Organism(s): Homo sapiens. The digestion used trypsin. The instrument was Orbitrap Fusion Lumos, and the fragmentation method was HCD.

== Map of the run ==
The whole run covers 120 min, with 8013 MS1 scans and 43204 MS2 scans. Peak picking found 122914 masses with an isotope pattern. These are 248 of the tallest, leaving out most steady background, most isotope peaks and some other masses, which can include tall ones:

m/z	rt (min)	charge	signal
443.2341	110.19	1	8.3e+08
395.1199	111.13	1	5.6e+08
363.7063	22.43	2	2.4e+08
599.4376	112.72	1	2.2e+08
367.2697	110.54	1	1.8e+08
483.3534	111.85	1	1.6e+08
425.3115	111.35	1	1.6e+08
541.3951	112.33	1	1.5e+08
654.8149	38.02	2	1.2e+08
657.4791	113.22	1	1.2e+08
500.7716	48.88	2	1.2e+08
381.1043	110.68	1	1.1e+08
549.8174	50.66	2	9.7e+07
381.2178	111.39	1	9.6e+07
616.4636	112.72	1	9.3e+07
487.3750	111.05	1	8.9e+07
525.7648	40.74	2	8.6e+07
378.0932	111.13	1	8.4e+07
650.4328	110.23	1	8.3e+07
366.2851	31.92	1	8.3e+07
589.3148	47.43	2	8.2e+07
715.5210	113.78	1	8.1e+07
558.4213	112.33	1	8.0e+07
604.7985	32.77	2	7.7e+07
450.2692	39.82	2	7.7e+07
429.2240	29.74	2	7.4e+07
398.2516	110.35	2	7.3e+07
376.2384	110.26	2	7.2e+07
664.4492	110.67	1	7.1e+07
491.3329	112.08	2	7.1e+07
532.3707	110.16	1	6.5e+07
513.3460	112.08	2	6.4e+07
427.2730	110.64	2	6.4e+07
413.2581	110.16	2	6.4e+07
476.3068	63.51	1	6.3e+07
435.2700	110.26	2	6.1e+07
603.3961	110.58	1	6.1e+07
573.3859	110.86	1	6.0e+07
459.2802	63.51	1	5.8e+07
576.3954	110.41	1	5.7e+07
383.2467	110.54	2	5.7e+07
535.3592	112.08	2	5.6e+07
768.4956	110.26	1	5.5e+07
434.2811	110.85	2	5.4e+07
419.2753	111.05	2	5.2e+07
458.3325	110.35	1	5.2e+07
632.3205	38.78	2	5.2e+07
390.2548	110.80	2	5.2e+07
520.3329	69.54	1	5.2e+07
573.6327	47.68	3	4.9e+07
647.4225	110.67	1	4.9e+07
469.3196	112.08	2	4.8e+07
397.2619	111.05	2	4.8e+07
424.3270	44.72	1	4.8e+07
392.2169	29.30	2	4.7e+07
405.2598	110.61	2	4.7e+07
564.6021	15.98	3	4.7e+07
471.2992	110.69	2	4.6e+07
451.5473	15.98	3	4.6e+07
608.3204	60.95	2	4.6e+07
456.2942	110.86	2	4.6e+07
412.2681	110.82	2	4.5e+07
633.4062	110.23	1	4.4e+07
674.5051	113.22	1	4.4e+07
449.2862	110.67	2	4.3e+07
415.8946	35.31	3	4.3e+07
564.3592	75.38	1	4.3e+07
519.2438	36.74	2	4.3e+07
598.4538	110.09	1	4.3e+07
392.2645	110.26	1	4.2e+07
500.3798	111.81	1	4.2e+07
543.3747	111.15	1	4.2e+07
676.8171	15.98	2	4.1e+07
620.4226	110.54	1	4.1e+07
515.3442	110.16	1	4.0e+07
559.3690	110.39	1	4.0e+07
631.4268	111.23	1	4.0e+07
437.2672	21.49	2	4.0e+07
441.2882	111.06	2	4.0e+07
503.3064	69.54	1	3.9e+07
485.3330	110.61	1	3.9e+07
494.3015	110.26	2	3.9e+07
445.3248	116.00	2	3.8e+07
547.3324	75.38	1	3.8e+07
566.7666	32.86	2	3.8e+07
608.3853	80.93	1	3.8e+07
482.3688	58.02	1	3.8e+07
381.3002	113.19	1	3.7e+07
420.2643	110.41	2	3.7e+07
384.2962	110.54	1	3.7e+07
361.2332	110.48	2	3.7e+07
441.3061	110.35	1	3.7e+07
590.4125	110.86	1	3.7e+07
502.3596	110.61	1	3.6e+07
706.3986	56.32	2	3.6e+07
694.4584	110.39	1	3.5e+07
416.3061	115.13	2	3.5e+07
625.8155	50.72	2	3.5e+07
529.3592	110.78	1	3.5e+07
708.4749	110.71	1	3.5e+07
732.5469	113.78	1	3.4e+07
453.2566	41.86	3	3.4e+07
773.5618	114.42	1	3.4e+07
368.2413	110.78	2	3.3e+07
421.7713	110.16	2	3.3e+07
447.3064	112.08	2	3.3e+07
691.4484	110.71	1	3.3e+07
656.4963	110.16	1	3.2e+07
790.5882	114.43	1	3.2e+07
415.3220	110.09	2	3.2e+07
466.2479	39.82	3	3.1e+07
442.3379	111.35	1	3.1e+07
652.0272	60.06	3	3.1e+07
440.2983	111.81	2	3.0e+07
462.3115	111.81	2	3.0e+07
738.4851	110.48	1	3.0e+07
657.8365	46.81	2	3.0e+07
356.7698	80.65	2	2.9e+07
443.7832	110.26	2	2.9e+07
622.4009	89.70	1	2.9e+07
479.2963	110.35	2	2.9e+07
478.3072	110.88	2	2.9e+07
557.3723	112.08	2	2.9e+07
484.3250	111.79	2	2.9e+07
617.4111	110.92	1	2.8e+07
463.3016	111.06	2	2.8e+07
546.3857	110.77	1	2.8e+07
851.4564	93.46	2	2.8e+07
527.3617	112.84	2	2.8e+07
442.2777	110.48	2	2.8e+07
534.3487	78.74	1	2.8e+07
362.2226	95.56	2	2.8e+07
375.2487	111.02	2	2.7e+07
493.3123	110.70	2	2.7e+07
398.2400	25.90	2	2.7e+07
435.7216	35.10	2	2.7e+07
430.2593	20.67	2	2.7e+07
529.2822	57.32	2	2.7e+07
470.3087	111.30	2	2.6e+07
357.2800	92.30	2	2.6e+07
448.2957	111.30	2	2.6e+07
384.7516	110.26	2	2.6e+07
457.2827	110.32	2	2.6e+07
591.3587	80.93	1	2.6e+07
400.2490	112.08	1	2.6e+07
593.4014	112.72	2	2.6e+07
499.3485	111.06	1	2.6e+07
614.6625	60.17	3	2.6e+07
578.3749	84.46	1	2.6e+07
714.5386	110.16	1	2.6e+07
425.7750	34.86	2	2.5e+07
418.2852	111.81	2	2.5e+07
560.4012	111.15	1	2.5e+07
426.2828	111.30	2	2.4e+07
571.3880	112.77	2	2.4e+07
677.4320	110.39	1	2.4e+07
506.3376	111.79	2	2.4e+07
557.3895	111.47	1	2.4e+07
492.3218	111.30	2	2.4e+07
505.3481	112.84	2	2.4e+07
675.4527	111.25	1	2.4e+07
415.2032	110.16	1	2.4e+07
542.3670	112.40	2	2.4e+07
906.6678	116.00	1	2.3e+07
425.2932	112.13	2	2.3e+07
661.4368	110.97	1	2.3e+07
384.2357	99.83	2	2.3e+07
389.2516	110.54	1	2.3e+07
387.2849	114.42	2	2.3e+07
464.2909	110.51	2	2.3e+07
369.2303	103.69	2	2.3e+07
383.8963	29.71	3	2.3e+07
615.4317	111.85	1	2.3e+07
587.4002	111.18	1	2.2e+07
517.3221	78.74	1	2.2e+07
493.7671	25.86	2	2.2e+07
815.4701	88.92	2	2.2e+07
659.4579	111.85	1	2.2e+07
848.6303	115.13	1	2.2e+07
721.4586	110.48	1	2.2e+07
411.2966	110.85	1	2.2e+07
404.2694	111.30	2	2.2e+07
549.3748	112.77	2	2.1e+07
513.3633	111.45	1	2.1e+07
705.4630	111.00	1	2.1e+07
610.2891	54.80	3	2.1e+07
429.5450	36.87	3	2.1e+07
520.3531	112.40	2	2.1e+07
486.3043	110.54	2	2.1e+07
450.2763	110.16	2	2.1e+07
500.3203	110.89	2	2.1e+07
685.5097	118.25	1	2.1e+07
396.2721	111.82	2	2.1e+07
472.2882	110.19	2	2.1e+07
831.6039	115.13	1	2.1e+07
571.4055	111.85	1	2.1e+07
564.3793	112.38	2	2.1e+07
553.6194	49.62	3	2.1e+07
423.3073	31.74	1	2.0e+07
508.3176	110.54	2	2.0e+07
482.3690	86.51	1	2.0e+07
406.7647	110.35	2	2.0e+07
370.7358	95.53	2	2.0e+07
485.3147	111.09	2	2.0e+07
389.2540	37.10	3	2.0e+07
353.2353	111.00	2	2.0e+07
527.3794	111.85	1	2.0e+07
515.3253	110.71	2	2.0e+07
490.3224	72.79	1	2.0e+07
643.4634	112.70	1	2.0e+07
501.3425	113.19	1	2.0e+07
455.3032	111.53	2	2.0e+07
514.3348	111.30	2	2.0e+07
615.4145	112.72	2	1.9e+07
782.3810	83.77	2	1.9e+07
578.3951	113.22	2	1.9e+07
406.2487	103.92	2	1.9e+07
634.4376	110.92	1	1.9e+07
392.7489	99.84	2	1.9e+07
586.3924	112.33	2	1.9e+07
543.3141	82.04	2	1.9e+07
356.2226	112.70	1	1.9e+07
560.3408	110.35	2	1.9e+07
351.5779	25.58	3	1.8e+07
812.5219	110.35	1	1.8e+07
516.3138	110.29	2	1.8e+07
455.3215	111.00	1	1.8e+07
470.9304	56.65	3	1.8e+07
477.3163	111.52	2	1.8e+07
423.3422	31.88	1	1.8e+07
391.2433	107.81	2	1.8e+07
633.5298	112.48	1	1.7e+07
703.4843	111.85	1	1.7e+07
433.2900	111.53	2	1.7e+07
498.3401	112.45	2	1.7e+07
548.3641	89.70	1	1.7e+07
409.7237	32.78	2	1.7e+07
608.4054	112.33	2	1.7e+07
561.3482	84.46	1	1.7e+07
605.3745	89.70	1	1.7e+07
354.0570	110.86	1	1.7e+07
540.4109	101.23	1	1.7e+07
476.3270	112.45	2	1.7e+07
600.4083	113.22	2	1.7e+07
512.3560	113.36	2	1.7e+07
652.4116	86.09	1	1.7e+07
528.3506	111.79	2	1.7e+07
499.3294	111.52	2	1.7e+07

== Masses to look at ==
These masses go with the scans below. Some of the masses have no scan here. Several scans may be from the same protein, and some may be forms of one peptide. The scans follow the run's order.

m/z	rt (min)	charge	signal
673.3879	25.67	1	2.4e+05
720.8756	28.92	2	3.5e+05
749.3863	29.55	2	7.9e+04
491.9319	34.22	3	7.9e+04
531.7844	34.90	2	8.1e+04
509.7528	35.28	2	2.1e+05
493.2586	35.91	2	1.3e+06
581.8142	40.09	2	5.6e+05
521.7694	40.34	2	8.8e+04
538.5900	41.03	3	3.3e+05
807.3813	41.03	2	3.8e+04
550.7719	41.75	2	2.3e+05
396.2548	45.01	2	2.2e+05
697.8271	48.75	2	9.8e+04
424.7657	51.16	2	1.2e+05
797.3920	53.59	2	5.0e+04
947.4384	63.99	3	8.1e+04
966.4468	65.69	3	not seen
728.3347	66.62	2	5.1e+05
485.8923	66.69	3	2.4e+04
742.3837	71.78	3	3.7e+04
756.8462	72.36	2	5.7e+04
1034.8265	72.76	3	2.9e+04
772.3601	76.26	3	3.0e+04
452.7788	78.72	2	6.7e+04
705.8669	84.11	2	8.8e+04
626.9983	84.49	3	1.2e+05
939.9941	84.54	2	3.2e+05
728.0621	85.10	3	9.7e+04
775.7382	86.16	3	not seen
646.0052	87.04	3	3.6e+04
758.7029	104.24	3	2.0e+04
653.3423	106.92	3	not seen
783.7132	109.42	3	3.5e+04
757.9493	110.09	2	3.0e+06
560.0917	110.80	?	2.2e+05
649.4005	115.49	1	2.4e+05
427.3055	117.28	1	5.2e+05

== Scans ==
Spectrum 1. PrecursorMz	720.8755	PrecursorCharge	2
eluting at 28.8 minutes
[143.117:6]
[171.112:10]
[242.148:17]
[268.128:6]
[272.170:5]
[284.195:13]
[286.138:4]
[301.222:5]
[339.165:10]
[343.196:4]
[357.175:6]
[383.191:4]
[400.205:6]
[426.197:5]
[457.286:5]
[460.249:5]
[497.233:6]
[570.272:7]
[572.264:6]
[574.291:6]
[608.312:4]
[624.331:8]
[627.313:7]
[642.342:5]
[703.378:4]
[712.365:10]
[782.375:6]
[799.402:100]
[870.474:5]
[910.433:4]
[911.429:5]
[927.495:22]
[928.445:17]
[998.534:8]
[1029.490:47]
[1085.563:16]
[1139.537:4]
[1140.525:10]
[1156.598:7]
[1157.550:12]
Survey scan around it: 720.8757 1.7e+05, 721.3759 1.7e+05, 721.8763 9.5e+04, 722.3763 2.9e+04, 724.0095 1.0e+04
Possible peptides:
  GLLQTEPQNNQAK, 0.99
Peaks accounted for: y4+ = 460.249 | y5+ = 574.291 | y7+ = 799.402 | y7++ = 400.205 | y8+ = 928.445 | y9+ = 1029.490 | y10+ = 1157.550 | b2+ = 171.112 | b3+ = 284.195 | b6+ = 642.342 | y7-NH3+ = 782.375 | y8-H2O+ = 910.433 | y10-H2O+ = 1139.537 | y10-NH3+ = 1140.525 | y10-H2O++ = 570.272 | b6-H2O+ = 624.331 | a2+ = 143.117 | p-NH3++ = 712.365 | LQ internal = 242.148 | LQT internal = 343.196 | y8-H2O+ isotope = 911.429

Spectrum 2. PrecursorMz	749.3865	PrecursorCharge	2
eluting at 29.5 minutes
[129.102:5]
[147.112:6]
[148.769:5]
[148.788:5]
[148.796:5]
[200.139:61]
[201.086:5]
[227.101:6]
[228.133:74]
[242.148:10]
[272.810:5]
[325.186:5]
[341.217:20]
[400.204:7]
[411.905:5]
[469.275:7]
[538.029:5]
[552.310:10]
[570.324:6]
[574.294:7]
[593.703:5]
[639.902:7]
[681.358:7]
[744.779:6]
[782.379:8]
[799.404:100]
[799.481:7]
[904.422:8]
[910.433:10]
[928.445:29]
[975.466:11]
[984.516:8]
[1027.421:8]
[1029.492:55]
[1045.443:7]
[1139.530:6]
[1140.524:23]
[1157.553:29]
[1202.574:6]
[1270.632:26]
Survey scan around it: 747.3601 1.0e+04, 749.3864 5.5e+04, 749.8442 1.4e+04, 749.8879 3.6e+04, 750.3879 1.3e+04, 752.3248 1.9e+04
Compared with scan 1, the neutral mass is about 57.02 Da heavier. The peaks in common include scan 1's y5+, y7+, y7++, y8+, y9+ and y10+. Shifted by that mass: scan 1's b2+ to 228.133, b3+ to 341.217.
Possible peptides:
  [+57.0215]-GLLQTEPQNNQAK, 0.70
Peaks accounted for: y1+ = 147.112 | y5+ = 574.294 | y7+ = 799.404 | y7++ = 400.204 | y8+ = 928.445 | y9+ = 1029.492 | y10+ = 1157.553 | y11+ = 1270.632 | b2+ = 228.133 | b3+ = 341.217 | b4+ = 469.275 | b5+ = 570.324 | y1-H2O+ = 129.102 | y7-NH3+ = 782.379 | y8-H2O+ = 910.433 | y10-H2O+ = 1139.530 | y10-NH3+ = 1140.524 | b5-H2O+ = 552.310 | b6-H2O+ = 681.358 | a2+ = 200.139 | EP internal = 227.101 | LQ internal = 242.148

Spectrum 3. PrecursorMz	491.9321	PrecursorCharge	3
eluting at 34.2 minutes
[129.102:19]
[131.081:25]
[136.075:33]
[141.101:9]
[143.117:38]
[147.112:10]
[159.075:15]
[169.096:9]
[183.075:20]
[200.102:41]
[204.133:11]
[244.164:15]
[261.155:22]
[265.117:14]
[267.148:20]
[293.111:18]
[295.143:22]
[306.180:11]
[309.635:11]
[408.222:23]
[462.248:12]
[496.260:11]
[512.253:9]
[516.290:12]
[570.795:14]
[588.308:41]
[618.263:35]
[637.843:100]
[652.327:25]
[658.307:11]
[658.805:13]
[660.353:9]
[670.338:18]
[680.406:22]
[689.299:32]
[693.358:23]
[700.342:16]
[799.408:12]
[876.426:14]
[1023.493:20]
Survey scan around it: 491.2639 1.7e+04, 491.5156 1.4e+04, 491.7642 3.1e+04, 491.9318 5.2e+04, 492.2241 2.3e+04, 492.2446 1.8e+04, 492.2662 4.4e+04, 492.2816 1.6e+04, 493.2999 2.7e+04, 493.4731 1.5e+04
Possible peptides: no confident match

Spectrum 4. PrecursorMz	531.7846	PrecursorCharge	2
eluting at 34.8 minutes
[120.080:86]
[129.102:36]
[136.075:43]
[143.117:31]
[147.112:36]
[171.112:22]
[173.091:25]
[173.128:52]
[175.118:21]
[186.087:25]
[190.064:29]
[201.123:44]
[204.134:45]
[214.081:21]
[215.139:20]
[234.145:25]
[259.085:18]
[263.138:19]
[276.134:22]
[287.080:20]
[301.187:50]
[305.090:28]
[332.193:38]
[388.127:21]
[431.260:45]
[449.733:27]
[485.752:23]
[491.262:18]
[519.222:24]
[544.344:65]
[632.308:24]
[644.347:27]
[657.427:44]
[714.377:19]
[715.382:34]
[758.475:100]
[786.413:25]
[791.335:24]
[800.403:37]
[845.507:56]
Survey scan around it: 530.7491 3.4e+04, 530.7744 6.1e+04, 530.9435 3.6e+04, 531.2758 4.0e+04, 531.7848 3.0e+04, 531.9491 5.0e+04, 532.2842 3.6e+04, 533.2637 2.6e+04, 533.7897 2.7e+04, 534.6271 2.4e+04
Possible peptides:
  [+57.0215]-C[+57.0215]STILVQGK, 0.90
Peaks accounted for: y1+ = 147.112 | y2+ = 204.134 | y3+ = 332.193 | y4+ = 431.260 | y5+ = 544.344 | y6+ = 657.427 | y7+ = 758.475 | y8+ = 845.507 | b2+ = 305.090 | b4+ = 519.222 | b5+ = 632.308 | y1-H2O+ = 129.102 | b2-H2O+ = 287.080 | b3-H2O+ = 388.127 | a1+ = 190.064 | QG internal = 186.087 | TI internal = 215.139

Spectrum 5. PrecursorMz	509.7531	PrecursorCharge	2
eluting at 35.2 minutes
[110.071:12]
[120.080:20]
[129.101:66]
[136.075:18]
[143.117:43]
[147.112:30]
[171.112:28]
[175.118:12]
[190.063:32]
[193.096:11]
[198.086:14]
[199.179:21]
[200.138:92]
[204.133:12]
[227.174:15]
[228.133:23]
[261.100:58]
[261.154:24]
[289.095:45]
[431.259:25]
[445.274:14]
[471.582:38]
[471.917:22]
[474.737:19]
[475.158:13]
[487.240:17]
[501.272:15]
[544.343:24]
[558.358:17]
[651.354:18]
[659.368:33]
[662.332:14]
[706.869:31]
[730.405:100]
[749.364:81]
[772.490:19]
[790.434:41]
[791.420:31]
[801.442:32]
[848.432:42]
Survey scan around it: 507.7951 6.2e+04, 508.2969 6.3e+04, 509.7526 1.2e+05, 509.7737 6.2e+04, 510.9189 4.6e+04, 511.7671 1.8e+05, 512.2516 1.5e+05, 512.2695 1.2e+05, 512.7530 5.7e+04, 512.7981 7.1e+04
Possible peptides:
  [+57.0215]-C[+57.0215]AADLGLNK, 0.90
Peaks accounted for: y1+ = 147.112 | y2+ = 261.154 | y4+ = 431.259 | y5+ = 544.343 | y6+ = 659.368 | y7+ = 730.405 | y8+ = 801.442 | b2+ = 289.095 | b4+ = 475.158 | y1-H2O+ = 129.101 | a1+ = 190.063 | a2+ = 261.100

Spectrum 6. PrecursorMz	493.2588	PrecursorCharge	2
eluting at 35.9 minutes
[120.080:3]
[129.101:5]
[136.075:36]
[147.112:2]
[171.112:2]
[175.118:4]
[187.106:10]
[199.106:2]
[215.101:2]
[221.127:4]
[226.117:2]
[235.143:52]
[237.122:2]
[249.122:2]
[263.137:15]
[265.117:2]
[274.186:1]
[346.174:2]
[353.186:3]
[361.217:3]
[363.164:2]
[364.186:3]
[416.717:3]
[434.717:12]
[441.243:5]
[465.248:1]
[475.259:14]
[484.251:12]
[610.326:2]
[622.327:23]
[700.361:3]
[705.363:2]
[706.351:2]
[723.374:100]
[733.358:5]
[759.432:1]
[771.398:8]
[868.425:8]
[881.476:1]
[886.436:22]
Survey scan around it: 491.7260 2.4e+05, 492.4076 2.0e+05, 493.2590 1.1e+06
Possible peptides:
  VYTFNSVR, 0.99
Peaks accounted for: y1+ = 175.118 | y2+ = 274.186 | y3+ = 361.217 | y4+ = 475.259 | y5+ = 622.327 | y6+ = 723.374 | y7+ = 886.436 | b2+ = 263.137 | b3+ = 364.186 | y6-H2O+ = 705.363 | y6-NH3+ = 706.351 | y6-H2O++ = 353.186 | y7-H2O+ = 868.425 | y7-H2O++ = 434.717 | b3-H2O+ = 346.174 | a2+ = 235.143 | p-H2O++ = 484.251 | SV internal = 187.106 | TF-CO internal = 221.127 | YT-CO internal = 237.122 | TF internal = 249.122 | YT internal = 265.117 | TFN internal = 363.164 | imm F = 120.080 | imm Y = 136.075

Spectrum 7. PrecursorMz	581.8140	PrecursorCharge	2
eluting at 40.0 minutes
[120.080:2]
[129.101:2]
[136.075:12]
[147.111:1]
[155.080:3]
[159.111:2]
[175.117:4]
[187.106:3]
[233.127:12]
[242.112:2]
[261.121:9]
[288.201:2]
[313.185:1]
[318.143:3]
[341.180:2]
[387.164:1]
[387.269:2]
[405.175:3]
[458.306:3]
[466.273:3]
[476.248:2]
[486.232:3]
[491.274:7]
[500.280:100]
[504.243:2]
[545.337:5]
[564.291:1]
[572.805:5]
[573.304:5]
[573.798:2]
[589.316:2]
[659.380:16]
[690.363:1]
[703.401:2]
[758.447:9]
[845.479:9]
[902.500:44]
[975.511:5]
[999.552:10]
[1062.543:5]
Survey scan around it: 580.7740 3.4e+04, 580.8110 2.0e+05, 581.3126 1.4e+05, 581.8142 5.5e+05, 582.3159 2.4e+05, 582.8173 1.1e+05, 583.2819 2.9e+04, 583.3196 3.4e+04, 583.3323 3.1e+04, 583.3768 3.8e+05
Possible peptides:
  YPGSVNSAVLR, 0.99
Peaks accounted for: y1+ = 175.117 | y2+ = 288.201 | y3+ = 387.269 | y4+ = 458.306 | y5+ = 545.337 | y6+ = 659.380 | y7+ = 758.447 | y8+ = 845.479 | y9+ = 902.500 | y10+ = 999.552 | y10++ = 500.280 | b2+ = 261.121 | b3+ = 318.143 | b4+ = 405.175 | b5+ = 504.243 | y10-H2O++ = 491.274 | b4-H2O+ = 387.164 | b5-H2O+ = 486.232 | a2+ = 233.127 | a5+ = 476.248 | p-H2O++ = 572.805 | PG internal = 155.080 | SV-CO internal = 159.111 | SV internal = 187.106 | PGS internal = 242.112 | PGSV internal = 341.180 | imm Y = 136.075 | p-H2O++ isotope = 573.304

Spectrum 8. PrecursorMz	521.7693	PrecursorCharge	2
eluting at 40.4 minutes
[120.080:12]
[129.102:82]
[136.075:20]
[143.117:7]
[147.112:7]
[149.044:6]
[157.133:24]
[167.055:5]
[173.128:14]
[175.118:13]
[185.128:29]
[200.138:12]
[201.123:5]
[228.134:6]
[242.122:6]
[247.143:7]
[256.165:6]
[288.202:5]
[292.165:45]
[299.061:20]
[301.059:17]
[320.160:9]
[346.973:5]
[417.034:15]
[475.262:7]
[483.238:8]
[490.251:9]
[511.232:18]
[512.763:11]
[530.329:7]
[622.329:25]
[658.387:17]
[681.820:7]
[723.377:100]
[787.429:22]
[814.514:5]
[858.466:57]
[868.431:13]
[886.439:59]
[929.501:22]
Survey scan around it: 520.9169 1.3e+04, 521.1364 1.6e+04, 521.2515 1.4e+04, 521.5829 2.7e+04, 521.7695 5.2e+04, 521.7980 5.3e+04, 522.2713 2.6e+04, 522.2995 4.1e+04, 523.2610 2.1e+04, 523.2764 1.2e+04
Relative to scan 6, this peptide measures about 57.02 Da heavier. Shared peaks include that scan's y1+, y4+, y5+, y6+ and y7+. Shifted by that mass: that scan's b2+ to 320.160.
Possible peptides:
  [+57.0215]-VYTFNSVR, 0.85
Peaks accounted for: y1+ = 175.118 | y4+ = 475.262 | y5+ = 622.329 | y6+ = 723.377 | y7+ = 886.439 | b2+ = 320.160 | a1+ = 129.102 | a2+ = 292.165 | p-H2O++ = 512.763 | imm F = 120.080 | imm Y = 136.075

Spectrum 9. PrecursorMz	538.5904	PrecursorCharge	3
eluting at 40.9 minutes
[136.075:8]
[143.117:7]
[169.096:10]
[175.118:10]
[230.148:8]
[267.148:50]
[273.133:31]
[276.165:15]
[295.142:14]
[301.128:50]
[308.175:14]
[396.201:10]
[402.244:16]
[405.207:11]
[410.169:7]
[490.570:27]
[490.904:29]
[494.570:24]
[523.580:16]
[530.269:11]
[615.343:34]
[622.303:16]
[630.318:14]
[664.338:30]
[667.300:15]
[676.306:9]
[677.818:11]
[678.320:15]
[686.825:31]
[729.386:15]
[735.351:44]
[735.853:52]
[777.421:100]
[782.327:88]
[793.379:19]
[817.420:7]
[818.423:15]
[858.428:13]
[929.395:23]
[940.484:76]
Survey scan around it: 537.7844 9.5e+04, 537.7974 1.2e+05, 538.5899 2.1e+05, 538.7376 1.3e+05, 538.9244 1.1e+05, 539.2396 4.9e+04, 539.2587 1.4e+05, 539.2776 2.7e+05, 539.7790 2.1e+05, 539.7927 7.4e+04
Possible peptides:
  [+57.0215]-SPEFTHENPLETR, 0.85
Peaks accounted for: y1+ = 175.118 | y2+ = 276.165 | y3+ = 405.207 | y5+ = 615.343 | y5++ = 308.175 | y6+ = 729.386 | y7+ = 858.428 | y10++ = 622.303 | y11++ = 686.825 | y12++ = 735.351 | y12+++ = 490.570 | y11-H2O++ = 677.818 | y12+++ isotope = 490.904 | y11-H2O++ isotope = 678.320 | y12++ isotope = 735.853

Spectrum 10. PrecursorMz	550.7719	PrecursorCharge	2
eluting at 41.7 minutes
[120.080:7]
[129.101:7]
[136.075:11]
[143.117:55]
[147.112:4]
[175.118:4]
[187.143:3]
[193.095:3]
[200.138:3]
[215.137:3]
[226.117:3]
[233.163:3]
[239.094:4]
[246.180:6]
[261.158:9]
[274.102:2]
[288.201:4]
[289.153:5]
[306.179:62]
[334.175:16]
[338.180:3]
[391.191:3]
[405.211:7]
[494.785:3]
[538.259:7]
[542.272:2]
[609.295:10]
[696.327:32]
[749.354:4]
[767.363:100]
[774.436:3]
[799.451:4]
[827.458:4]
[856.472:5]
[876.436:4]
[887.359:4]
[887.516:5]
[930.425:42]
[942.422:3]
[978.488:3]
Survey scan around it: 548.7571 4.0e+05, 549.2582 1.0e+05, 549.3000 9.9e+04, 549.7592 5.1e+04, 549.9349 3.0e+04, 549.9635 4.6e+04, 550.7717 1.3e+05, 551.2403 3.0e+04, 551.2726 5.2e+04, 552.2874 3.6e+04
Possible peptides:
  [+57.0215]-LYASAFSER, 0.80
Peaks accounted for: y1+ = 175.118 | y3+ = 391.191 | y4+ = 538.259 | y5+ = 609.295 | y6+ = 696.327 | y7+ = 767.363 | y8+ = 930.425 | b2+ = 334.175 | b3+ = 405.211 | y7-H2O+ = 749.354 | a1+ = 143.117 | a2+ = 306.179 | imm F = 120.080 | imm Y = 136.075

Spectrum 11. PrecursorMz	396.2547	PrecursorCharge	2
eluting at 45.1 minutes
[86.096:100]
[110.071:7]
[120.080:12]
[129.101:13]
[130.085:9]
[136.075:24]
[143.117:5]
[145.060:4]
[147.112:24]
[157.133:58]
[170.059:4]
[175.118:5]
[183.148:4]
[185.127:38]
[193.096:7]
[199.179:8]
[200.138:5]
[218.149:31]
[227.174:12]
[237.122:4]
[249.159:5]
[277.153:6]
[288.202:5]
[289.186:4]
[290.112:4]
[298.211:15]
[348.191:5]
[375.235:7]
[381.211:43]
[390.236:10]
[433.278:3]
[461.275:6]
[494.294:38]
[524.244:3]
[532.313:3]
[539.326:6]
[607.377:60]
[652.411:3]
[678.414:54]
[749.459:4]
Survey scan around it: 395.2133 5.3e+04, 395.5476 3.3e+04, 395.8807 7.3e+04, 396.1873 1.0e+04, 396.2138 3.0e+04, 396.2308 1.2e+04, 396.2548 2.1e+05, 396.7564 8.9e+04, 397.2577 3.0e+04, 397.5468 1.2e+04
Possible peptides:
  LAILYAK, 0.99
Peaks accounted for: y1+ = 147.112 | y2+ = 218.149 | y3+ = 381.211 | y4+ = 494.294 | y5+ = 607.377 | y6+ = 678.414 | b2+ = 185.127 | b3+ = 298.211 | y1-H2O+ = 129.101 | y1-NH3+ = 130.085 | y2-H2O+ = 200.138 | a2+ = 157.133 | IL-CO internal = 199.179 | IL internal = 227.174 | LY-CO internal = 249.159 | LY internal = 277.153 | LYA internal = 348.191 | ILY internal = 390.236 | AILY internal = 461.275 | imm L/I = 86.096 | imm Y = 136.075

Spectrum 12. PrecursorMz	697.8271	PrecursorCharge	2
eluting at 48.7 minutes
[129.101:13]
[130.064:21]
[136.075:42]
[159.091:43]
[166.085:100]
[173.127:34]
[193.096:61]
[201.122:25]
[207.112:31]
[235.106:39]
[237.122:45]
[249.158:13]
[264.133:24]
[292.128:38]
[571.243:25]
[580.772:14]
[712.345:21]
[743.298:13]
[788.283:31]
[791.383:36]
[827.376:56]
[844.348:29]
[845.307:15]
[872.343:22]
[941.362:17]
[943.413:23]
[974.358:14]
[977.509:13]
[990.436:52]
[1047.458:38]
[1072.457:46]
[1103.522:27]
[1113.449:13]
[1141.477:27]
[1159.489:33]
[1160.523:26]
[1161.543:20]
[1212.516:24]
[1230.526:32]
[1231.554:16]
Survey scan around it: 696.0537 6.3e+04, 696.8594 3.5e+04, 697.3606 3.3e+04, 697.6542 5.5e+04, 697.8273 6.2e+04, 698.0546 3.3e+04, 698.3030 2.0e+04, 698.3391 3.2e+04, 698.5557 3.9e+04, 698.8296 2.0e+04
Possible peptides:
  [+57.0215]-YALYDATYETK, 0.30
Peaks accounted for: y6+ = 712.345 | y7+ = 827.376 | y8+ = 990.436 | y9+ = 1103.522 | b2+ = 292.128 | y1-H2O+ = 129.101 | b10-H2O+ = 1230.526 | a1+ = 193.096 | a2+ = 264.133 | imm Y = 136.075

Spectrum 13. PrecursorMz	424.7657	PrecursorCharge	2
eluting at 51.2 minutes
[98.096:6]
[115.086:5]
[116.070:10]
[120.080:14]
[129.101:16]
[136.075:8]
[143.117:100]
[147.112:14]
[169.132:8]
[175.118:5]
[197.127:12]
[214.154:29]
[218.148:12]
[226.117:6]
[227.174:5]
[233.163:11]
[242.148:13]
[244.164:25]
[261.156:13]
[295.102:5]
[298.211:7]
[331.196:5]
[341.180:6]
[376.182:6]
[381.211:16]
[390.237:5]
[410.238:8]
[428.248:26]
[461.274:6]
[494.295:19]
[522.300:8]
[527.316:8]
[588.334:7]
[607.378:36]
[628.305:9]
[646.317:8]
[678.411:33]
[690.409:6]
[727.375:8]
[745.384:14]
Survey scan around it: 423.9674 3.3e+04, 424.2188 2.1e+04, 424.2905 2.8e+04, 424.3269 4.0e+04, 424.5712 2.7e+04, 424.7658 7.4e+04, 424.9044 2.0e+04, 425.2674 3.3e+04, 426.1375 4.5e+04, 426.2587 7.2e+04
Compared with scan 11, this peptide measures about 57.02 Da heavier. The peaks in common include that scan's y1+, y2+, y3+, y4+, y5+ and y6+. Shifted by that mass: scan 11's b2+ to 242.148.
Possible peptides:
  [+57.0215]-LAILYAK, 0.85
Peaks accounted for: y1+ = 147.112 | y2+ = 218.148 | y3+ = 381.211 | y4+ = 494.295 | y5+ = 607.378 | y6+ = 678.411 | b2+ = 242.148 | y1-H2O+ = 129.101 | y6-NH3++ = 331.196 | a1+ = 143.117 | a2+ = 214.154 | IL internal = 227.174 | AIL internal = 298.211 | ILY internal = 390.237 | AILY internal = 461.274 | imm Y = 136.075

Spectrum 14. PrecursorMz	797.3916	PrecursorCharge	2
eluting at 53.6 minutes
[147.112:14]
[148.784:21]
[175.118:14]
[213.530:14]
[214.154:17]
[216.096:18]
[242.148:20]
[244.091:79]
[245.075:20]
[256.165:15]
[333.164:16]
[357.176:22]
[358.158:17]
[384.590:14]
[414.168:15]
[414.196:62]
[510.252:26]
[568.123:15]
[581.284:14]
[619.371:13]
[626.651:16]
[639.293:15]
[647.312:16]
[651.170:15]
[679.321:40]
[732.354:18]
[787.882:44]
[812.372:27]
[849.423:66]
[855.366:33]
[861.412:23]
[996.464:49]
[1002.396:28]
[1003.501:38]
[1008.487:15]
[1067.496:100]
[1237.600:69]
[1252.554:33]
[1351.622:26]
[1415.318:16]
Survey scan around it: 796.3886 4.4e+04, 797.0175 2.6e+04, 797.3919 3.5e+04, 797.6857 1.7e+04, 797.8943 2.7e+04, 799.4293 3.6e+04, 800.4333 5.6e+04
Possible peptides:
  [+57.0215]-ADIGIAM[+15.9949]GISGSDVSK, 0.50
  AD[+57.0215]IGIAM[+15.9949]GISGSDVSK, 0.20
The peaks do not settle the modification site.
Peaks accounted for (top candidate): y1+ = 147.112 | y7+ = 679.321 | y9+ = 849.423 | y10+ = 996.464 | y11+ = 1067.496 | y13+ = 1237.600 | b2+ = 244.091 | b3+ = 357.176 | b4+ = 414.196 | y11-CH4SO+ = 1003.501 | a2+ = 216.096 | GIA internal = 242.148

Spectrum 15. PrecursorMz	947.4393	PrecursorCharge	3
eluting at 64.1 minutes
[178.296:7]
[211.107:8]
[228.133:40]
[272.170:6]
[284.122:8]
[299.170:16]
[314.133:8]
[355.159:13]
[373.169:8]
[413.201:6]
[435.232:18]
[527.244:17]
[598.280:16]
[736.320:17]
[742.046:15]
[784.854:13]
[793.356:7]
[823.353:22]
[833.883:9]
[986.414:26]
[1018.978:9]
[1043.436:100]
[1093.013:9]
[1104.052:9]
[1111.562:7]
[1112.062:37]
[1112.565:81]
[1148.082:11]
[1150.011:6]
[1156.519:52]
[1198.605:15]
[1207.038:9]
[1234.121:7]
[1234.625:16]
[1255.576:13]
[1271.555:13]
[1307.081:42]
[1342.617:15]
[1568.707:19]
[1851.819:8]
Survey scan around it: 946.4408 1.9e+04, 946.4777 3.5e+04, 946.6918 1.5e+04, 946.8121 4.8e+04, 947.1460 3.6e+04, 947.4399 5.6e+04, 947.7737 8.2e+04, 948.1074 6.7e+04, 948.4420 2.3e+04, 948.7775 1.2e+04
Possible peptides:
  VQAENDFGKGPEPESVIGYSGEDYPR, 0.99
Peaks accounted for: y2+ = 272.170 | y3+ = 435.232 | y6+ = 736.320 | y7+ = 823.353 | y8+ = 986.414 | y9+ = 1043.436 | y10+ = 1156.519 | y11+ = 1255.576 | y12+ = 1342.617 | y14+ = 1568.707 | y14++ = 784.854 | y17+ = 1851.819 | y19++ = 1018.978 | y21++ = 1150.011 | y22++ = 1207.038 | y23++ = 1271.555 | y24++ = 1307.081 | b2+ = 228.133 | b3+ = 299.170 | b15++ = 793.356 | b2-NH3+ = 211.107 | b16-H2O++ = 833.883 | GPE internal = 284.122 | PES internal = 314.133 | PESV internal = 413.201

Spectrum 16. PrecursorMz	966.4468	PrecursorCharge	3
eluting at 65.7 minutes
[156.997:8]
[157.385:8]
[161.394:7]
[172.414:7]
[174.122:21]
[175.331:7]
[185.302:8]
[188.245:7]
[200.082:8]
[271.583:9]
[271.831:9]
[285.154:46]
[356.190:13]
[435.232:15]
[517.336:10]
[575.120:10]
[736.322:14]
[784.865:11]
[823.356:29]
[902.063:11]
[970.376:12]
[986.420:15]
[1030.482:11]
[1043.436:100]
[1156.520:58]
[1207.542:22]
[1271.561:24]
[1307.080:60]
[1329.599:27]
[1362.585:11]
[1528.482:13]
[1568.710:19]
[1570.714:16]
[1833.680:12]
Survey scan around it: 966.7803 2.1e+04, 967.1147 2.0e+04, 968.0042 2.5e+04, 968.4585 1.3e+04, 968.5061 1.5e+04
Possible peptides:
  [+57.0215]-VQAENDFGKGPEPESVIGYSGEDYPR, 0.30
Peaks accounted for: y3+ = 435.232 | y6+ = 736.322 | y7+ = 823.356 | y8+ = 986.420 | y9+ = 1043.436 | y10+ = 1156.520 | y14+ = 1568.710 | y14++ = 784.865 | y23++ = 1271.561 | y24++ = 1307.080 | b2+ = 285.154 | b3+ = 356.190 | b12+ = 1329.599

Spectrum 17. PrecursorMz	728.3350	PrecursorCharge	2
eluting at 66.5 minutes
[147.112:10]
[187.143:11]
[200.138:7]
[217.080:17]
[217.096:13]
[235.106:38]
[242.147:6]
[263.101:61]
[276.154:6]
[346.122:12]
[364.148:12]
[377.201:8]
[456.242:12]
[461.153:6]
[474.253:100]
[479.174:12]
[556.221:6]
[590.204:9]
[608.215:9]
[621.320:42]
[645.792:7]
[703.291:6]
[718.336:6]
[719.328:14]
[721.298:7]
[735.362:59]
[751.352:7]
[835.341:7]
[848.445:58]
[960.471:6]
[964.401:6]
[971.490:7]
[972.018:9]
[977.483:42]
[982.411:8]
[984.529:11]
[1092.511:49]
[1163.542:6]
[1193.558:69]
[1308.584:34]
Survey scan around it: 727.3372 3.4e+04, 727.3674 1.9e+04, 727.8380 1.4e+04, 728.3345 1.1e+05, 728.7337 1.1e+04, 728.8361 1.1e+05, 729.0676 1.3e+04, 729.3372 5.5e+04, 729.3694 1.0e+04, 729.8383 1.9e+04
Possible peptides:
  FDTDELNFPTEK, 0.99
Peaks accounted for: y1+ = 147.112 | y2+ = 276.154 | y3+ = 377.201 | y4+ = 474.253 | y5+ = 621.320 | y6+ = 735.362 | y7+ = 848.445 | y8+ = 977.483 | y9+ = 1092.511 | y10+ = 1193.558 | y11+ = 1308.584 | b2+ = 263.101 | b3+ = 364.148 | b4+ = 479.174 | b5+ = 608.215 | b6+ = 721.298 | b7+ = 835.341 | b8+ = 982.411 | y4-H2O+ = 456.242 | y6-NH3+ = 718.336 | y11-H2O++ = 645.792 | b5-H2O+ = 590.204 | b6-H2O+ = 703.291 | b8-H2O+ = 964.401 | a2+ = 235.106 | p-H2O++ = 719.328 | DT internal = 217.080 | TDE internal = 346.122

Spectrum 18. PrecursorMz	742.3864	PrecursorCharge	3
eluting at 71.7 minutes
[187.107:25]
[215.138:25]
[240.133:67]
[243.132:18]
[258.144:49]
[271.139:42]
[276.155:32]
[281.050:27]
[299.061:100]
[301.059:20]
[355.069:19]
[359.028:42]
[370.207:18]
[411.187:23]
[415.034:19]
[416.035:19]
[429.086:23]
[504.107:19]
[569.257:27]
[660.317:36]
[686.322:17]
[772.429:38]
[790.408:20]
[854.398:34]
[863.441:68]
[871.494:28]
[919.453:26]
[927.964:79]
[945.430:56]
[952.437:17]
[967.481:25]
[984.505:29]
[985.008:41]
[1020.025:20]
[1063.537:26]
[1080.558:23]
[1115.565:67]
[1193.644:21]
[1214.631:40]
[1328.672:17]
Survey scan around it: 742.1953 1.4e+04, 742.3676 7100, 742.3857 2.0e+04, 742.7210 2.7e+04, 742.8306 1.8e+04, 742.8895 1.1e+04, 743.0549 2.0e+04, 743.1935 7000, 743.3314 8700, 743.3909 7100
Possible peptides:
  VSALEEQQFLIIH[+57.0215]PTADEK, 0.90
Peaks accounted for: y2+ = 276.155 | y6+ = 660.317 | y7+ = 854.398 | y8+ = 967.481 | y9+ = 1080.558 | y10+ = 1193.644 | y14++ = 863.441 | y15++ = 927.964 | y16++ = 984.505 | y17++ = 1020.025 | y18++ = 1063.537 | b2+ = 187.107 | b3+ = 258.144 | y13-NH3++ = 790.408 | y15-NH3++ = 919.453 | b3-H2O+ = 240.133 | LE-CO internal = 215.138 | LE internal = 243.132 | y16++ isotope = 985.008

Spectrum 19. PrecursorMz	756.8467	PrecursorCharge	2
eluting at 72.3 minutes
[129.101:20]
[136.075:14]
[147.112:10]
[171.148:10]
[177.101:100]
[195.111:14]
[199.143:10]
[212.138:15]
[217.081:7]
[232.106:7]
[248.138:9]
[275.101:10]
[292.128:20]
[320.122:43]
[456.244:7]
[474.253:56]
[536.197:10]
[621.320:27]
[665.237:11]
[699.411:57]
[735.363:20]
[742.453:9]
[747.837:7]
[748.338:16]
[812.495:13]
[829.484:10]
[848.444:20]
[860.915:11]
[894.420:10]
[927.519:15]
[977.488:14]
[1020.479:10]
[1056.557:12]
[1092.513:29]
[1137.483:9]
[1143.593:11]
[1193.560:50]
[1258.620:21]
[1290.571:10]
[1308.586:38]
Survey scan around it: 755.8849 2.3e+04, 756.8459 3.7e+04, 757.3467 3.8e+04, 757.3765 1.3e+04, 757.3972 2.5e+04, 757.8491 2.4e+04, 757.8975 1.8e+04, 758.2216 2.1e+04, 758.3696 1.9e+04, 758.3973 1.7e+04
Relative to scan 17, this peptide measures about 57.02 Da heavier. The peaks in common include scan 17's y4+, y5+, y6+, y7+, y8+, y9+, y10+ and y11+. Moved by the same mass: that scan's b2+ to 320.122, b4+ to 536.197, b5+ to 665.237.
Possible peptides:
  [+57.0215]-FDTDELNFPTEK, 0.80
Peaks accounted for: y1+ = 147.112 | y4+ = 474.253 | y5+ = 621.320 | y6+ = 735.363 | y7+ = 848.444 | y8+ = 977.488 | y9+ = 1092.513 | y10+ = 1193.560 | y11+ = 1308.586 | b2+ = 320.122 | b4+ = 536.197 | b5+ = 665.237 | y1-H2O+ = 129.101 | y4-H2O+ = 456.244 | y11-H2O+ = 1290.571 | a1+ = 177.101 | a2+ = 292.128 | p-H2O++ = 747.837 | DT internal = 217.081

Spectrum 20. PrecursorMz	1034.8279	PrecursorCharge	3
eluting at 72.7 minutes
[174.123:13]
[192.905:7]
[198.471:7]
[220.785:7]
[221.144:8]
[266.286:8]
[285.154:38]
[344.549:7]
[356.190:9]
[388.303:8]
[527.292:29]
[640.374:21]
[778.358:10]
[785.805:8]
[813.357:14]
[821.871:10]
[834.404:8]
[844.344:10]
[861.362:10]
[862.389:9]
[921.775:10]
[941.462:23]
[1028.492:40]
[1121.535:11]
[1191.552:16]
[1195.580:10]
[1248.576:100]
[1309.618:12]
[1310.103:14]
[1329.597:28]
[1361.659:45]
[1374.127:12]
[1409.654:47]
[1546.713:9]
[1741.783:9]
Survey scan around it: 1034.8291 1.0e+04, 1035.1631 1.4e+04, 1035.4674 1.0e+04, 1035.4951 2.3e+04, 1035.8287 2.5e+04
Possible peptides:
  [+57.0215]-VQAENDFGKGPEPESVIGYSGEDLPSAPR, 0.40
Peaks accounted for: y5+ = 527.292 | y6+ = 640.374 | y9+ = 941.462 | y10+ = 1028.492 | y11+ = 1191.552 | y12+ = 1248.576 | y13+ = 1361.659 | y22++ = 1121.535 | y25++ = 1309.618 | y26++ = 1374.127 | y27++ = 1409.654 | b2+ = 285.154 | b3+ = 356.190 | b7+ = 861.362 | b12+ = 1329.597 | b14++ = 778.358 | b15++ = 821.871 | b16+ = 1741.783 | b7-NH3+ = 844.344 | b15-NH3++ = 813.357 | b16-H2O++ = 862.389

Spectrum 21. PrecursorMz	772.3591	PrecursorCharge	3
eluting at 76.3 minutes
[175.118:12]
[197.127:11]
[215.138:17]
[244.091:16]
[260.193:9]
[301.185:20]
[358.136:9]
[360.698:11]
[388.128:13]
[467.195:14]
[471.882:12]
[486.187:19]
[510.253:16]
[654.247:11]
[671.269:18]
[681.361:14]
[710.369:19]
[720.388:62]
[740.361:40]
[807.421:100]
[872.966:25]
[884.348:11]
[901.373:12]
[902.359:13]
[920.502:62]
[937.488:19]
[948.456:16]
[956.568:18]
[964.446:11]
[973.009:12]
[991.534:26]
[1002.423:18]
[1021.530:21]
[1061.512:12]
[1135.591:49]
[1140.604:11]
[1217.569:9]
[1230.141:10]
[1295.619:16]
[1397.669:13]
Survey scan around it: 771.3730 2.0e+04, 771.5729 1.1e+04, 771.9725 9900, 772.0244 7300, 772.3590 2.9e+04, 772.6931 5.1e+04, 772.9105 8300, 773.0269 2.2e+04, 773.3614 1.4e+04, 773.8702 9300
Possible peptides:
  [+57.0215]-GENQGQTFTC[+57.0215]GSALSPITDFK, 0.60
  GE[+57.0215]NQGQTFTC[+57.0215]GSALSPITDFK, 0.10
The peaks do not settle the modification site.
Peaks accounted for (top candidate): y4+ = 510.253 | y6+ = 720.388 | y6++ = 360.698 | y7+ = 807.421 | y8+ = 920.502 | y9+ = 991.534 | y11+ = 1135.591 | y12+ = 1295.619 | b2+ = 244.091 | b3+ = 358.136 | b4+ = 486.187 | b6+ = 671.269 | b6-NH3+ = 654.247 | b8-H2O+ = 901.373 | b8-NH3+ = 902.359 | b9-H2O+ = 1002.423 | IT-H2O internal = 197.127 | IT internal = 215.138

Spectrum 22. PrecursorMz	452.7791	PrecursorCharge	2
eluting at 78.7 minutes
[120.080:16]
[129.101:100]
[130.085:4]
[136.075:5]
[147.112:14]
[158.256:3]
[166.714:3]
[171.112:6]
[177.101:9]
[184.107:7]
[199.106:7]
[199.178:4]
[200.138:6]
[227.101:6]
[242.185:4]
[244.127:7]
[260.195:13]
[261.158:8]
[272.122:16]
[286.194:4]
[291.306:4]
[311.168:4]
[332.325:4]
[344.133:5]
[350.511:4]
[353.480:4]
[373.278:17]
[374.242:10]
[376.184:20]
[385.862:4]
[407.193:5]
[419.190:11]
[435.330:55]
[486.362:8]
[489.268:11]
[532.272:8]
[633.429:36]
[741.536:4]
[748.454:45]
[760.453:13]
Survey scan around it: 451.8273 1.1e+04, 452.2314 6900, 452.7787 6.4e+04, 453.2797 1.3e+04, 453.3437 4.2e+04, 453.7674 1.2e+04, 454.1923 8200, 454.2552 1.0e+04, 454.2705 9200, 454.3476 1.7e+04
Possible peptides:
  [+57.0215]-VDFILLK, 0.85
Peaks accounted for: y1+ = 147.112 | y2+ = 260.195 | y3+ = 373.278 | y4+ = 486.362 | y5+ = 633.429 | y6+ = 748.454 | b2+ = 272.122 | b3+ = 419.190 | b4+ = 532.272 | y1-NH3+ = 130.085 | y2-H2O+ = 242.185 | a1+ = 129.101 | a2+ = 244.127 | FI internal = 261.158 | FIL internal = 374.242 | DFI internal = 376.184 | DFIL internal = 489.268 | imm F = 120.080

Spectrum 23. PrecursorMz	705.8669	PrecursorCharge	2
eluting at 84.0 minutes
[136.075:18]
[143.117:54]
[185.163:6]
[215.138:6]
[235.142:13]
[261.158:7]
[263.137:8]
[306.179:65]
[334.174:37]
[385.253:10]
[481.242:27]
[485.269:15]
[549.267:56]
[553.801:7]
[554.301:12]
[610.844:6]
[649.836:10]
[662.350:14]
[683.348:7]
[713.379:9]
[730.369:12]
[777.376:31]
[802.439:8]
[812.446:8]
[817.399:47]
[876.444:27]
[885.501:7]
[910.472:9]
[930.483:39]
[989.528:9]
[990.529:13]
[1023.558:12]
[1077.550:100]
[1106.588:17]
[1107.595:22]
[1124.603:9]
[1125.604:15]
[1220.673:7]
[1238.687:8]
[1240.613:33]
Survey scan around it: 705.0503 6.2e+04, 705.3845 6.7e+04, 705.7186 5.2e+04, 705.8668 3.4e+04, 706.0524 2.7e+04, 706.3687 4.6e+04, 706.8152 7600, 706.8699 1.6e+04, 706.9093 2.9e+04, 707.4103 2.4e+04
Possible peptides:
  [+57.0215]-IYFLSTEDLPR, 0.80
Peaks accounted for: y3+ = 385.253 | y6+ = 730.369 | y7+ = 817.399 | y8+ = 930.483 | y9+ = 1077.550 | y10+ = 1240.613 | b2+ = 334.174 | b3+ = 481.242 | a1+ = 143.117 | a2+ = 306.179 | FL internal = 261.158 | imm Y = 136.075

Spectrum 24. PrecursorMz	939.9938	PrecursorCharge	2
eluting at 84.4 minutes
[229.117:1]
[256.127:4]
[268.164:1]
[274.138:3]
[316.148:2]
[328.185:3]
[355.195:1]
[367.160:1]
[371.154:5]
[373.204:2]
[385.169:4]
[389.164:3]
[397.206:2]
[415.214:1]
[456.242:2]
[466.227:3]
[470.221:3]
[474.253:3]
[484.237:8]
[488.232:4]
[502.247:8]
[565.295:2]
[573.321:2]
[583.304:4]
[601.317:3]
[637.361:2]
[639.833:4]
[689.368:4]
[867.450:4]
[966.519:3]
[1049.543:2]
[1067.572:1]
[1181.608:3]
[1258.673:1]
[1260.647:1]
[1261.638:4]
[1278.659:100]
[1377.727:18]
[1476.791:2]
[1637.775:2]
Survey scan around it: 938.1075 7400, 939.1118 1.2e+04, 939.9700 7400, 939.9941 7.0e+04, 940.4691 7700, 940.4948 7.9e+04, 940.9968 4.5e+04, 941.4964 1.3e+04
Possible peptides:
  LDSSVVPNTVTEFTITR, 0.99
Peaks accounted for: y5+ = 637.361 | y7+ = 867.450 | y8+ = 966.519 | y9+ = 1067.572 | y10+ = 1181.608 | y11+ = 1278.659 | y11++ = 639.833 | y12+ = 1377.727 | y12++ = 689.368 | y13+ = 1476.791 | b2+ = 229.117 | b3+ = 316.148 | b5+ = 502.247 | b6+ = 601.317 | y11-H2O+ = 1260.647 | y11-NH3+ = 1261.638 | b4-H2O+ = 385.169 | b5-H2O+ = 484.237 | b6-H2O+ = 583.304 | a5+ = 474.253 | a6+ = 573.321 | SSV-H2O internal = 256.127 | SSV internal = 274.138 | SSVV internal = 373.204 | DSSV internal = 389.164

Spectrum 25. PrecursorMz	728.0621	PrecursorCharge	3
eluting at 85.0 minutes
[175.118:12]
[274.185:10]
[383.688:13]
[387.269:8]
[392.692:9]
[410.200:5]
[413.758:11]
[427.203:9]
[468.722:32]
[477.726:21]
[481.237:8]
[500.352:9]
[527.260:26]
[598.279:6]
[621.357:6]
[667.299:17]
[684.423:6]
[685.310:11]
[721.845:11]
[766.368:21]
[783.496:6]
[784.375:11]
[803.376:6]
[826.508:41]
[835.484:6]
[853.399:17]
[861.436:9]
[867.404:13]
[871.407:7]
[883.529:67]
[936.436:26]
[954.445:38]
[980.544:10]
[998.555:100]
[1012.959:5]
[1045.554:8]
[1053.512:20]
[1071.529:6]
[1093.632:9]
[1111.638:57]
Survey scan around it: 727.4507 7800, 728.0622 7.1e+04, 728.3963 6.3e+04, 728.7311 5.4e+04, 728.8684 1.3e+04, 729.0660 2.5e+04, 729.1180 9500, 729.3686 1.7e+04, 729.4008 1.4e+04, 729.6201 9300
Possible peptides:
  [+57.0215]-SPPTSASVSTVIDGPTQILVR, 0.40
Peaks accounted for: y1+ = 175.118 | y2+ = 274.185 | y3+ = 387.269 | y4+ = 500.352 | y7+ = 826.508 | y7++ = 413.758 | y8+ = 883.529 | y9+ = 998.555 | y10+ = 1111.638 | b6+ = 598.279 | b7+ = 685.310 | b8+ = 784.375 | b9+ = 871.407 | b11+ = 1071.529 | y9-H2O+ = 980.544 | y10-H2O+ = 1093.632 | b7-H2O+ = 667.299 | b8-H2O+ = 766.368 | b9-H2O+ = 853.399 | b10-H2O+ = 954.445 | b11-H2O+ = 1053.512

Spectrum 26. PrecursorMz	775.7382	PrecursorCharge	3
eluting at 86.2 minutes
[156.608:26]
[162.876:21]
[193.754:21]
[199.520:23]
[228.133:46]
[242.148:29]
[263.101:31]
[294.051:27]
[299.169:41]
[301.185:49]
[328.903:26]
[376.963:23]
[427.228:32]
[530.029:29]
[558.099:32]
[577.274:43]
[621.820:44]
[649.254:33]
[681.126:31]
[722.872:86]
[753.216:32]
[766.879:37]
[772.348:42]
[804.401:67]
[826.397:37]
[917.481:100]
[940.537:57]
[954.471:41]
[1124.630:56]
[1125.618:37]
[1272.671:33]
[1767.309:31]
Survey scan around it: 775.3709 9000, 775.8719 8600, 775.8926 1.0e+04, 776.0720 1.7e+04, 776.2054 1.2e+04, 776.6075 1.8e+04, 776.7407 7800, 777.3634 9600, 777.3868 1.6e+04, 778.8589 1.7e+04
Possible peptides:
  [+57.0215]-VAAQVDGGAQVQQVLNIEC[+57.0215]LR, 0.40
Peaks accounted for: y4+ = 577.274 | y6+ = 804.401 | y7+ = 917.481 | y10+ = 1272.671 | b2+ = 228.133 | b3+ = 299.169 | b4+ = 427.228 | b9+ = 826.397 | b10+ = 954.471

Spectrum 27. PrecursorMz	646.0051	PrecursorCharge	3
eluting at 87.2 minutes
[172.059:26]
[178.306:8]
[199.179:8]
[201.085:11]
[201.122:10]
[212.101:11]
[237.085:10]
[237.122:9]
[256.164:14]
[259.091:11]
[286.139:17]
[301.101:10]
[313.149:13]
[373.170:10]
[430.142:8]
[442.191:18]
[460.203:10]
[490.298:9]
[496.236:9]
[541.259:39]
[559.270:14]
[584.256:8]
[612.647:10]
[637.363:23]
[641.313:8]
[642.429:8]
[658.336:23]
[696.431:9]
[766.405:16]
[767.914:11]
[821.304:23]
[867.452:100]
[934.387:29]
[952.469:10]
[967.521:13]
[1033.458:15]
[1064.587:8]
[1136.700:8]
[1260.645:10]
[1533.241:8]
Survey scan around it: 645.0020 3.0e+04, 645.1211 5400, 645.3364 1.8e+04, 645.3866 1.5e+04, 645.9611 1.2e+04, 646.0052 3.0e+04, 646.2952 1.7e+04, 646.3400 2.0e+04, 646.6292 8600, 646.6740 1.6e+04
Compared with scan 24, the neutral mass is about 57.02 Da heavier. Recurring here: that scan's y5+ and y7+. Shifted by that mass: that scan's b2+ to 286.139, b3+ to 373.170, b5+ to 559.270, b6+ to 658.336.
Possible peptides:
  [+57.0215]-LDSSVVPNTVTEFTITR, 0.70
Peaks accounted for: y4+ = 490.298 | y5+ = 637.363 | y6+ = 766.405 | y7+ = 867.452 | b2+ = 286.139 | b3+ = 373.170 | b4+ = 460.203 | b5+ = 559.270 | b6+ = 658.336 | y11-H2O+ = 1260.645 | b4-H2O+ = 442.191 | b5-H2O+ = 541.259 | b9-H2O+ = 952.469 | TV internal = 201.122 | PN internal = 212.101 | PNT internal = 313.149

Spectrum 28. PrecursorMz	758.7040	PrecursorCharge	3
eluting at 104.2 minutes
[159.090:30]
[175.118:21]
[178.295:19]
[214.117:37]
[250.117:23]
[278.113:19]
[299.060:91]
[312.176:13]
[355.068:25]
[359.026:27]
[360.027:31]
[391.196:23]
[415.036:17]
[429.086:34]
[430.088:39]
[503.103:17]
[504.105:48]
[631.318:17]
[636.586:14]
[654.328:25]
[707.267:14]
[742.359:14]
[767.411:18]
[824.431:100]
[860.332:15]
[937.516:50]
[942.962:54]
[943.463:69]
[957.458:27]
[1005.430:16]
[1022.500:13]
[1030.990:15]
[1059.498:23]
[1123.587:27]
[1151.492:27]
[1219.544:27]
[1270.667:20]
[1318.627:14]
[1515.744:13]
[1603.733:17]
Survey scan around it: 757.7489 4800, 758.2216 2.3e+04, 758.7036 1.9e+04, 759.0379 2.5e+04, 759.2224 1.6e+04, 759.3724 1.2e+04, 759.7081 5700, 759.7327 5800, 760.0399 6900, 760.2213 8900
Possible peptides:
  [+57.0215]-VGFGNVEDEFWLGLDNIHR, 0.85
Peaks accounted for: y1+ = 175.118 | y2+ = 312.176 | y5+ = 654.328 | y6+ = 767.411 | y7+ = 824.431 | y8+ = 937.516 | y9+ = 1123.587 | y10+ = 1270.667 | y16++ = 957.458 | y17++ = 1030.990 | y18++ = 1059.498 | b2+ = 214.117 | b6+ = 631.318 | b10+ = 1151.492 | b14-NH3+ = 1603.733 | imm W = 159.090

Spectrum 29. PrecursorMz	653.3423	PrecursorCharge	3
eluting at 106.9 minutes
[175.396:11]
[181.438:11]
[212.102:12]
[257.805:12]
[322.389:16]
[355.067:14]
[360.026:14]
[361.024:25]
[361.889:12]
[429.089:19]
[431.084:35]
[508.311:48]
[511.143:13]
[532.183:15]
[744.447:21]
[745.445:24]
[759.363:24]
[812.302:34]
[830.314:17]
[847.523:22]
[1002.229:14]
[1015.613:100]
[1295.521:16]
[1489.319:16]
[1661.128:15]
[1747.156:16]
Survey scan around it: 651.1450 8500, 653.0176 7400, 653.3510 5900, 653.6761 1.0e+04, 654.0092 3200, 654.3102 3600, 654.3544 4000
Possible peptides:
  EGDETPNSIPADIVFIIK, 0.60
Peaks accounted for: y7+ = 847.523 | y9+ = 1015.613 | y9++ = 508.311 | b5+ = 532.183 | b8+ = 830.314 | b8-H2O+ = 812.302 | PN internal = 212.102

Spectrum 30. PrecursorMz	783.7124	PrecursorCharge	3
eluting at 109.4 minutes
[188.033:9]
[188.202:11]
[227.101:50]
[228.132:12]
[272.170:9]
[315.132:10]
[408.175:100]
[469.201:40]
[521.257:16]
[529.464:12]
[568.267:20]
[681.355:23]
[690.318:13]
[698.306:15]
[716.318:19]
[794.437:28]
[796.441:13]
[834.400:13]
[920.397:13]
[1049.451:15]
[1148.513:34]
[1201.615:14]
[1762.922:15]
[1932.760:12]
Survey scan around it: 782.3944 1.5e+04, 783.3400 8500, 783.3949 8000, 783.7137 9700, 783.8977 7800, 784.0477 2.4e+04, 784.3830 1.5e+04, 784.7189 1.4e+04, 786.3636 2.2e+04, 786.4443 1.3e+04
Possible peptides:
  EGQGSSAVGFEVPQQDVILPEY, 0.90
Peaks accounted for: y3+ = 408.175 | y4+ = 521.257 | y10+ = 1201.615 | b3+ = 315.132 | b8+ = 716.318 | b10+ = 920.397 | b11+ = 1049.451 | b12+ = 1148.513 | b8-H2O+ = 698.306 | PE internal = 227.101 | AVG internal = 228.132 | PQQD internal = 469.201 | PQQDV internal = 568.267 | PQQDVI internal = 681.355

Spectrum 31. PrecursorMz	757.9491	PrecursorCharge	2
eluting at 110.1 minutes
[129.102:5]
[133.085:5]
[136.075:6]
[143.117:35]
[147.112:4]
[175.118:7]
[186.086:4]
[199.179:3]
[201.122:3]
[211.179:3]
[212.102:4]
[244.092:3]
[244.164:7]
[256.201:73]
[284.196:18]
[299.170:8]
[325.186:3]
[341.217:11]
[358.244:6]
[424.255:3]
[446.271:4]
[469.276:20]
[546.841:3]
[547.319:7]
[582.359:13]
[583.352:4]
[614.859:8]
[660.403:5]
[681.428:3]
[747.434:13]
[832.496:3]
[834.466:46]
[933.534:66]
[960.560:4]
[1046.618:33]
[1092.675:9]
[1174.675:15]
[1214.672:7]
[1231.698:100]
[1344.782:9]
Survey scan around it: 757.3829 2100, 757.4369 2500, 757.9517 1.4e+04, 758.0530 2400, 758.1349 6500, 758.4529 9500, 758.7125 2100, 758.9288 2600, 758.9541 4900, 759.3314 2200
Possible peptides:
  IGIGNSLLSKQAVSK, 0.60
  IGGINSLLSKQAVSK, 0.15
Two adjacent residues could be the other way round.
Peaks accounted for (top candidate): y1+ = 147.112 | y6+ = 660.403 | y7+ = 747.434 | y11+ = 1174.675 | y12+ = 1231.698 | y13+ = 1344.782 | b3+ = 284.196 | b4+ = 341.217 | y1-H2O+ = 129.102 | y12-NH3+ = 1214.672 | b11-H2O++ = 547.319 | a2+ = 143.117 | a3+ = 256.201 | SL internal = 201.122 | QAV internal = 299.170

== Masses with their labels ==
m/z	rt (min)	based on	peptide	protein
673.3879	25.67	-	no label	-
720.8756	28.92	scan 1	GLLQTEPQNNQAK	FIS1
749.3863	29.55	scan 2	[+57.0215]-GLLQTEPQNNQAK (uncertain)	FIS1, if the peptide is right
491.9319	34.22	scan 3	no label	-
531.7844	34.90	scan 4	[+57.0215]-C[+57.0215]STILVQGK	ATP1A2
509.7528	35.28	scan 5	[+57.0215]-C[+57.0215]AADLGLNK	HINT1
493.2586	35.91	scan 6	VYTFNSVR	ATP2B2 (or a close relative)
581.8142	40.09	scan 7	YPGSVNSAVLR	NFASC
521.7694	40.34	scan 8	[+57.0215]-VYTFNSVR	ATP2B2 (or a close relative)
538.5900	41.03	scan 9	[+57.0215]-SPEFTHENPLETR	ATP1A2
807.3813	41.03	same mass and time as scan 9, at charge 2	[+57.0215]-SPEFTHENPLETR	ATP1A2
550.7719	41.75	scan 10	[+57.0215]-LYASAFSER (uncertain)	DPP6 (or a close relative), if the peptide is right
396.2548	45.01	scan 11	LAILYAK	ST13 (or a close relative)
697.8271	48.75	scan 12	[+57.0215]-YALYDATYETK (only a guess)	CFL1 (or a close relative), if the peptide is right
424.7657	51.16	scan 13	[+57.0215]-LAILYAK	ST13 (or a close relative)
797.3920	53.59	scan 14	[+57.0215]-ADIGIAM[+15.9949]GISGSDVSK (only a guess)	ATP1A2 (or a close relative), if the peptide is right
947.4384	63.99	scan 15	VQAENDFGKGPEPESVIGYSGEDYPR	NFASC
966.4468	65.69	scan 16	[+57.0215]-VQAENDFGKGPEPESVIGYSGEDYPR (only a guess)	NFASC, if the peptide is right
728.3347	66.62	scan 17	FDTDELNFPTEK	ATP1A2
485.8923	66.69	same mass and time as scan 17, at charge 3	FDTDELNFPTEK	ATP1A2
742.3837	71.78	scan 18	VSALEEQQFLIIH[+57.0215]PTADEK	DPP6
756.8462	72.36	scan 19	[+57.0215]-FDTDELNFPTEK (uncertain)	ATP1A2, if the peptide is right
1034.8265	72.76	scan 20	[+57.0215]-VQAENDFGKGPEPESVIGYSGEDLPSAPR (only a guess)	a variant or close relative of NFASC, if the peptide is right
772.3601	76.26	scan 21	[+57.0215]-GENQGQTFTC[+57.0215]GSALSPITDFK (uncertain)	DPP6, if the peptide is right
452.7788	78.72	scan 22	[+57.0215]-VDFILLK	TNR
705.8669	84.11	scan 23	[+57.0215]-IYFLSTEDLPR (uncertain)	DPP6, if the peptide is right
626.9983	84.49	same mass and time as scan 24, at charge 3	LDSSVVPNTVTEFTITR	TNR
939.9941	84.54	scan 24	LDSSVVPNTVTEFTITR	TNR
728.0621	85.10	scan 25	[+57.0215]-SPPTSASVSTVIDGPTQILVR (only a guess)	TNR, if the peptide is right
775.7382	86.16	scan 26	[+57.0215]-VAAQVDGGAQVQQVLNIEC[+57.0215]LR (only a guess)	AP2A1, if the peptide is right
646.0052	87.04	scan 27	[+57.0215]-LDSSVVPNTVTEFTITR (uncertain)	TNR, if the peptide is right
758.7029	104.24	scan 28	[+57.0215]-VGFGNVEDEFWLGLDNIHR	TNR
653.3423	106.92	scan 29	EGDETPNSIPADIVFIIK (uncertain)	DNAJB4, if the peptide is right
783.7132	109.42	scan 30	EGQGSSAVGFEVPQQDVILPEY	CAMK4
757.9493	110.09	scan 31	IGIGNSLLSKQAVSK (uncertain)	-
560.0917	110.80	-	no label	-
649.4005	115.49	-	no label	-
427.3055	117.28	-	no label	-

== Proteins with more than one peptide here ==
- Scans 4, 9 and 17: 3 peptides of Sodium/potassium-transporting ATPase subunit alpha-2 (ATP1A2, P50993). These scans cover residues 226-238, 515-523 and 568-579 of its 1020 residues. Scans 14 and 19 may belong here too.
- Scans 7 and 15: 2 peptides of Neurofascin (NFASC, O94856). These scans cover residues 681-691 and 801-826 of its 1347 residues. Scans 16 and 20 may belong here too.
- Scans 22, 24 and 28: 3 peptides of Tenascin-R (TNR, Q92752). These scans cover residues 531-537, 906-922 and 1199-1217 of its 1358 residues. Scans 25 and 27 may belong here too.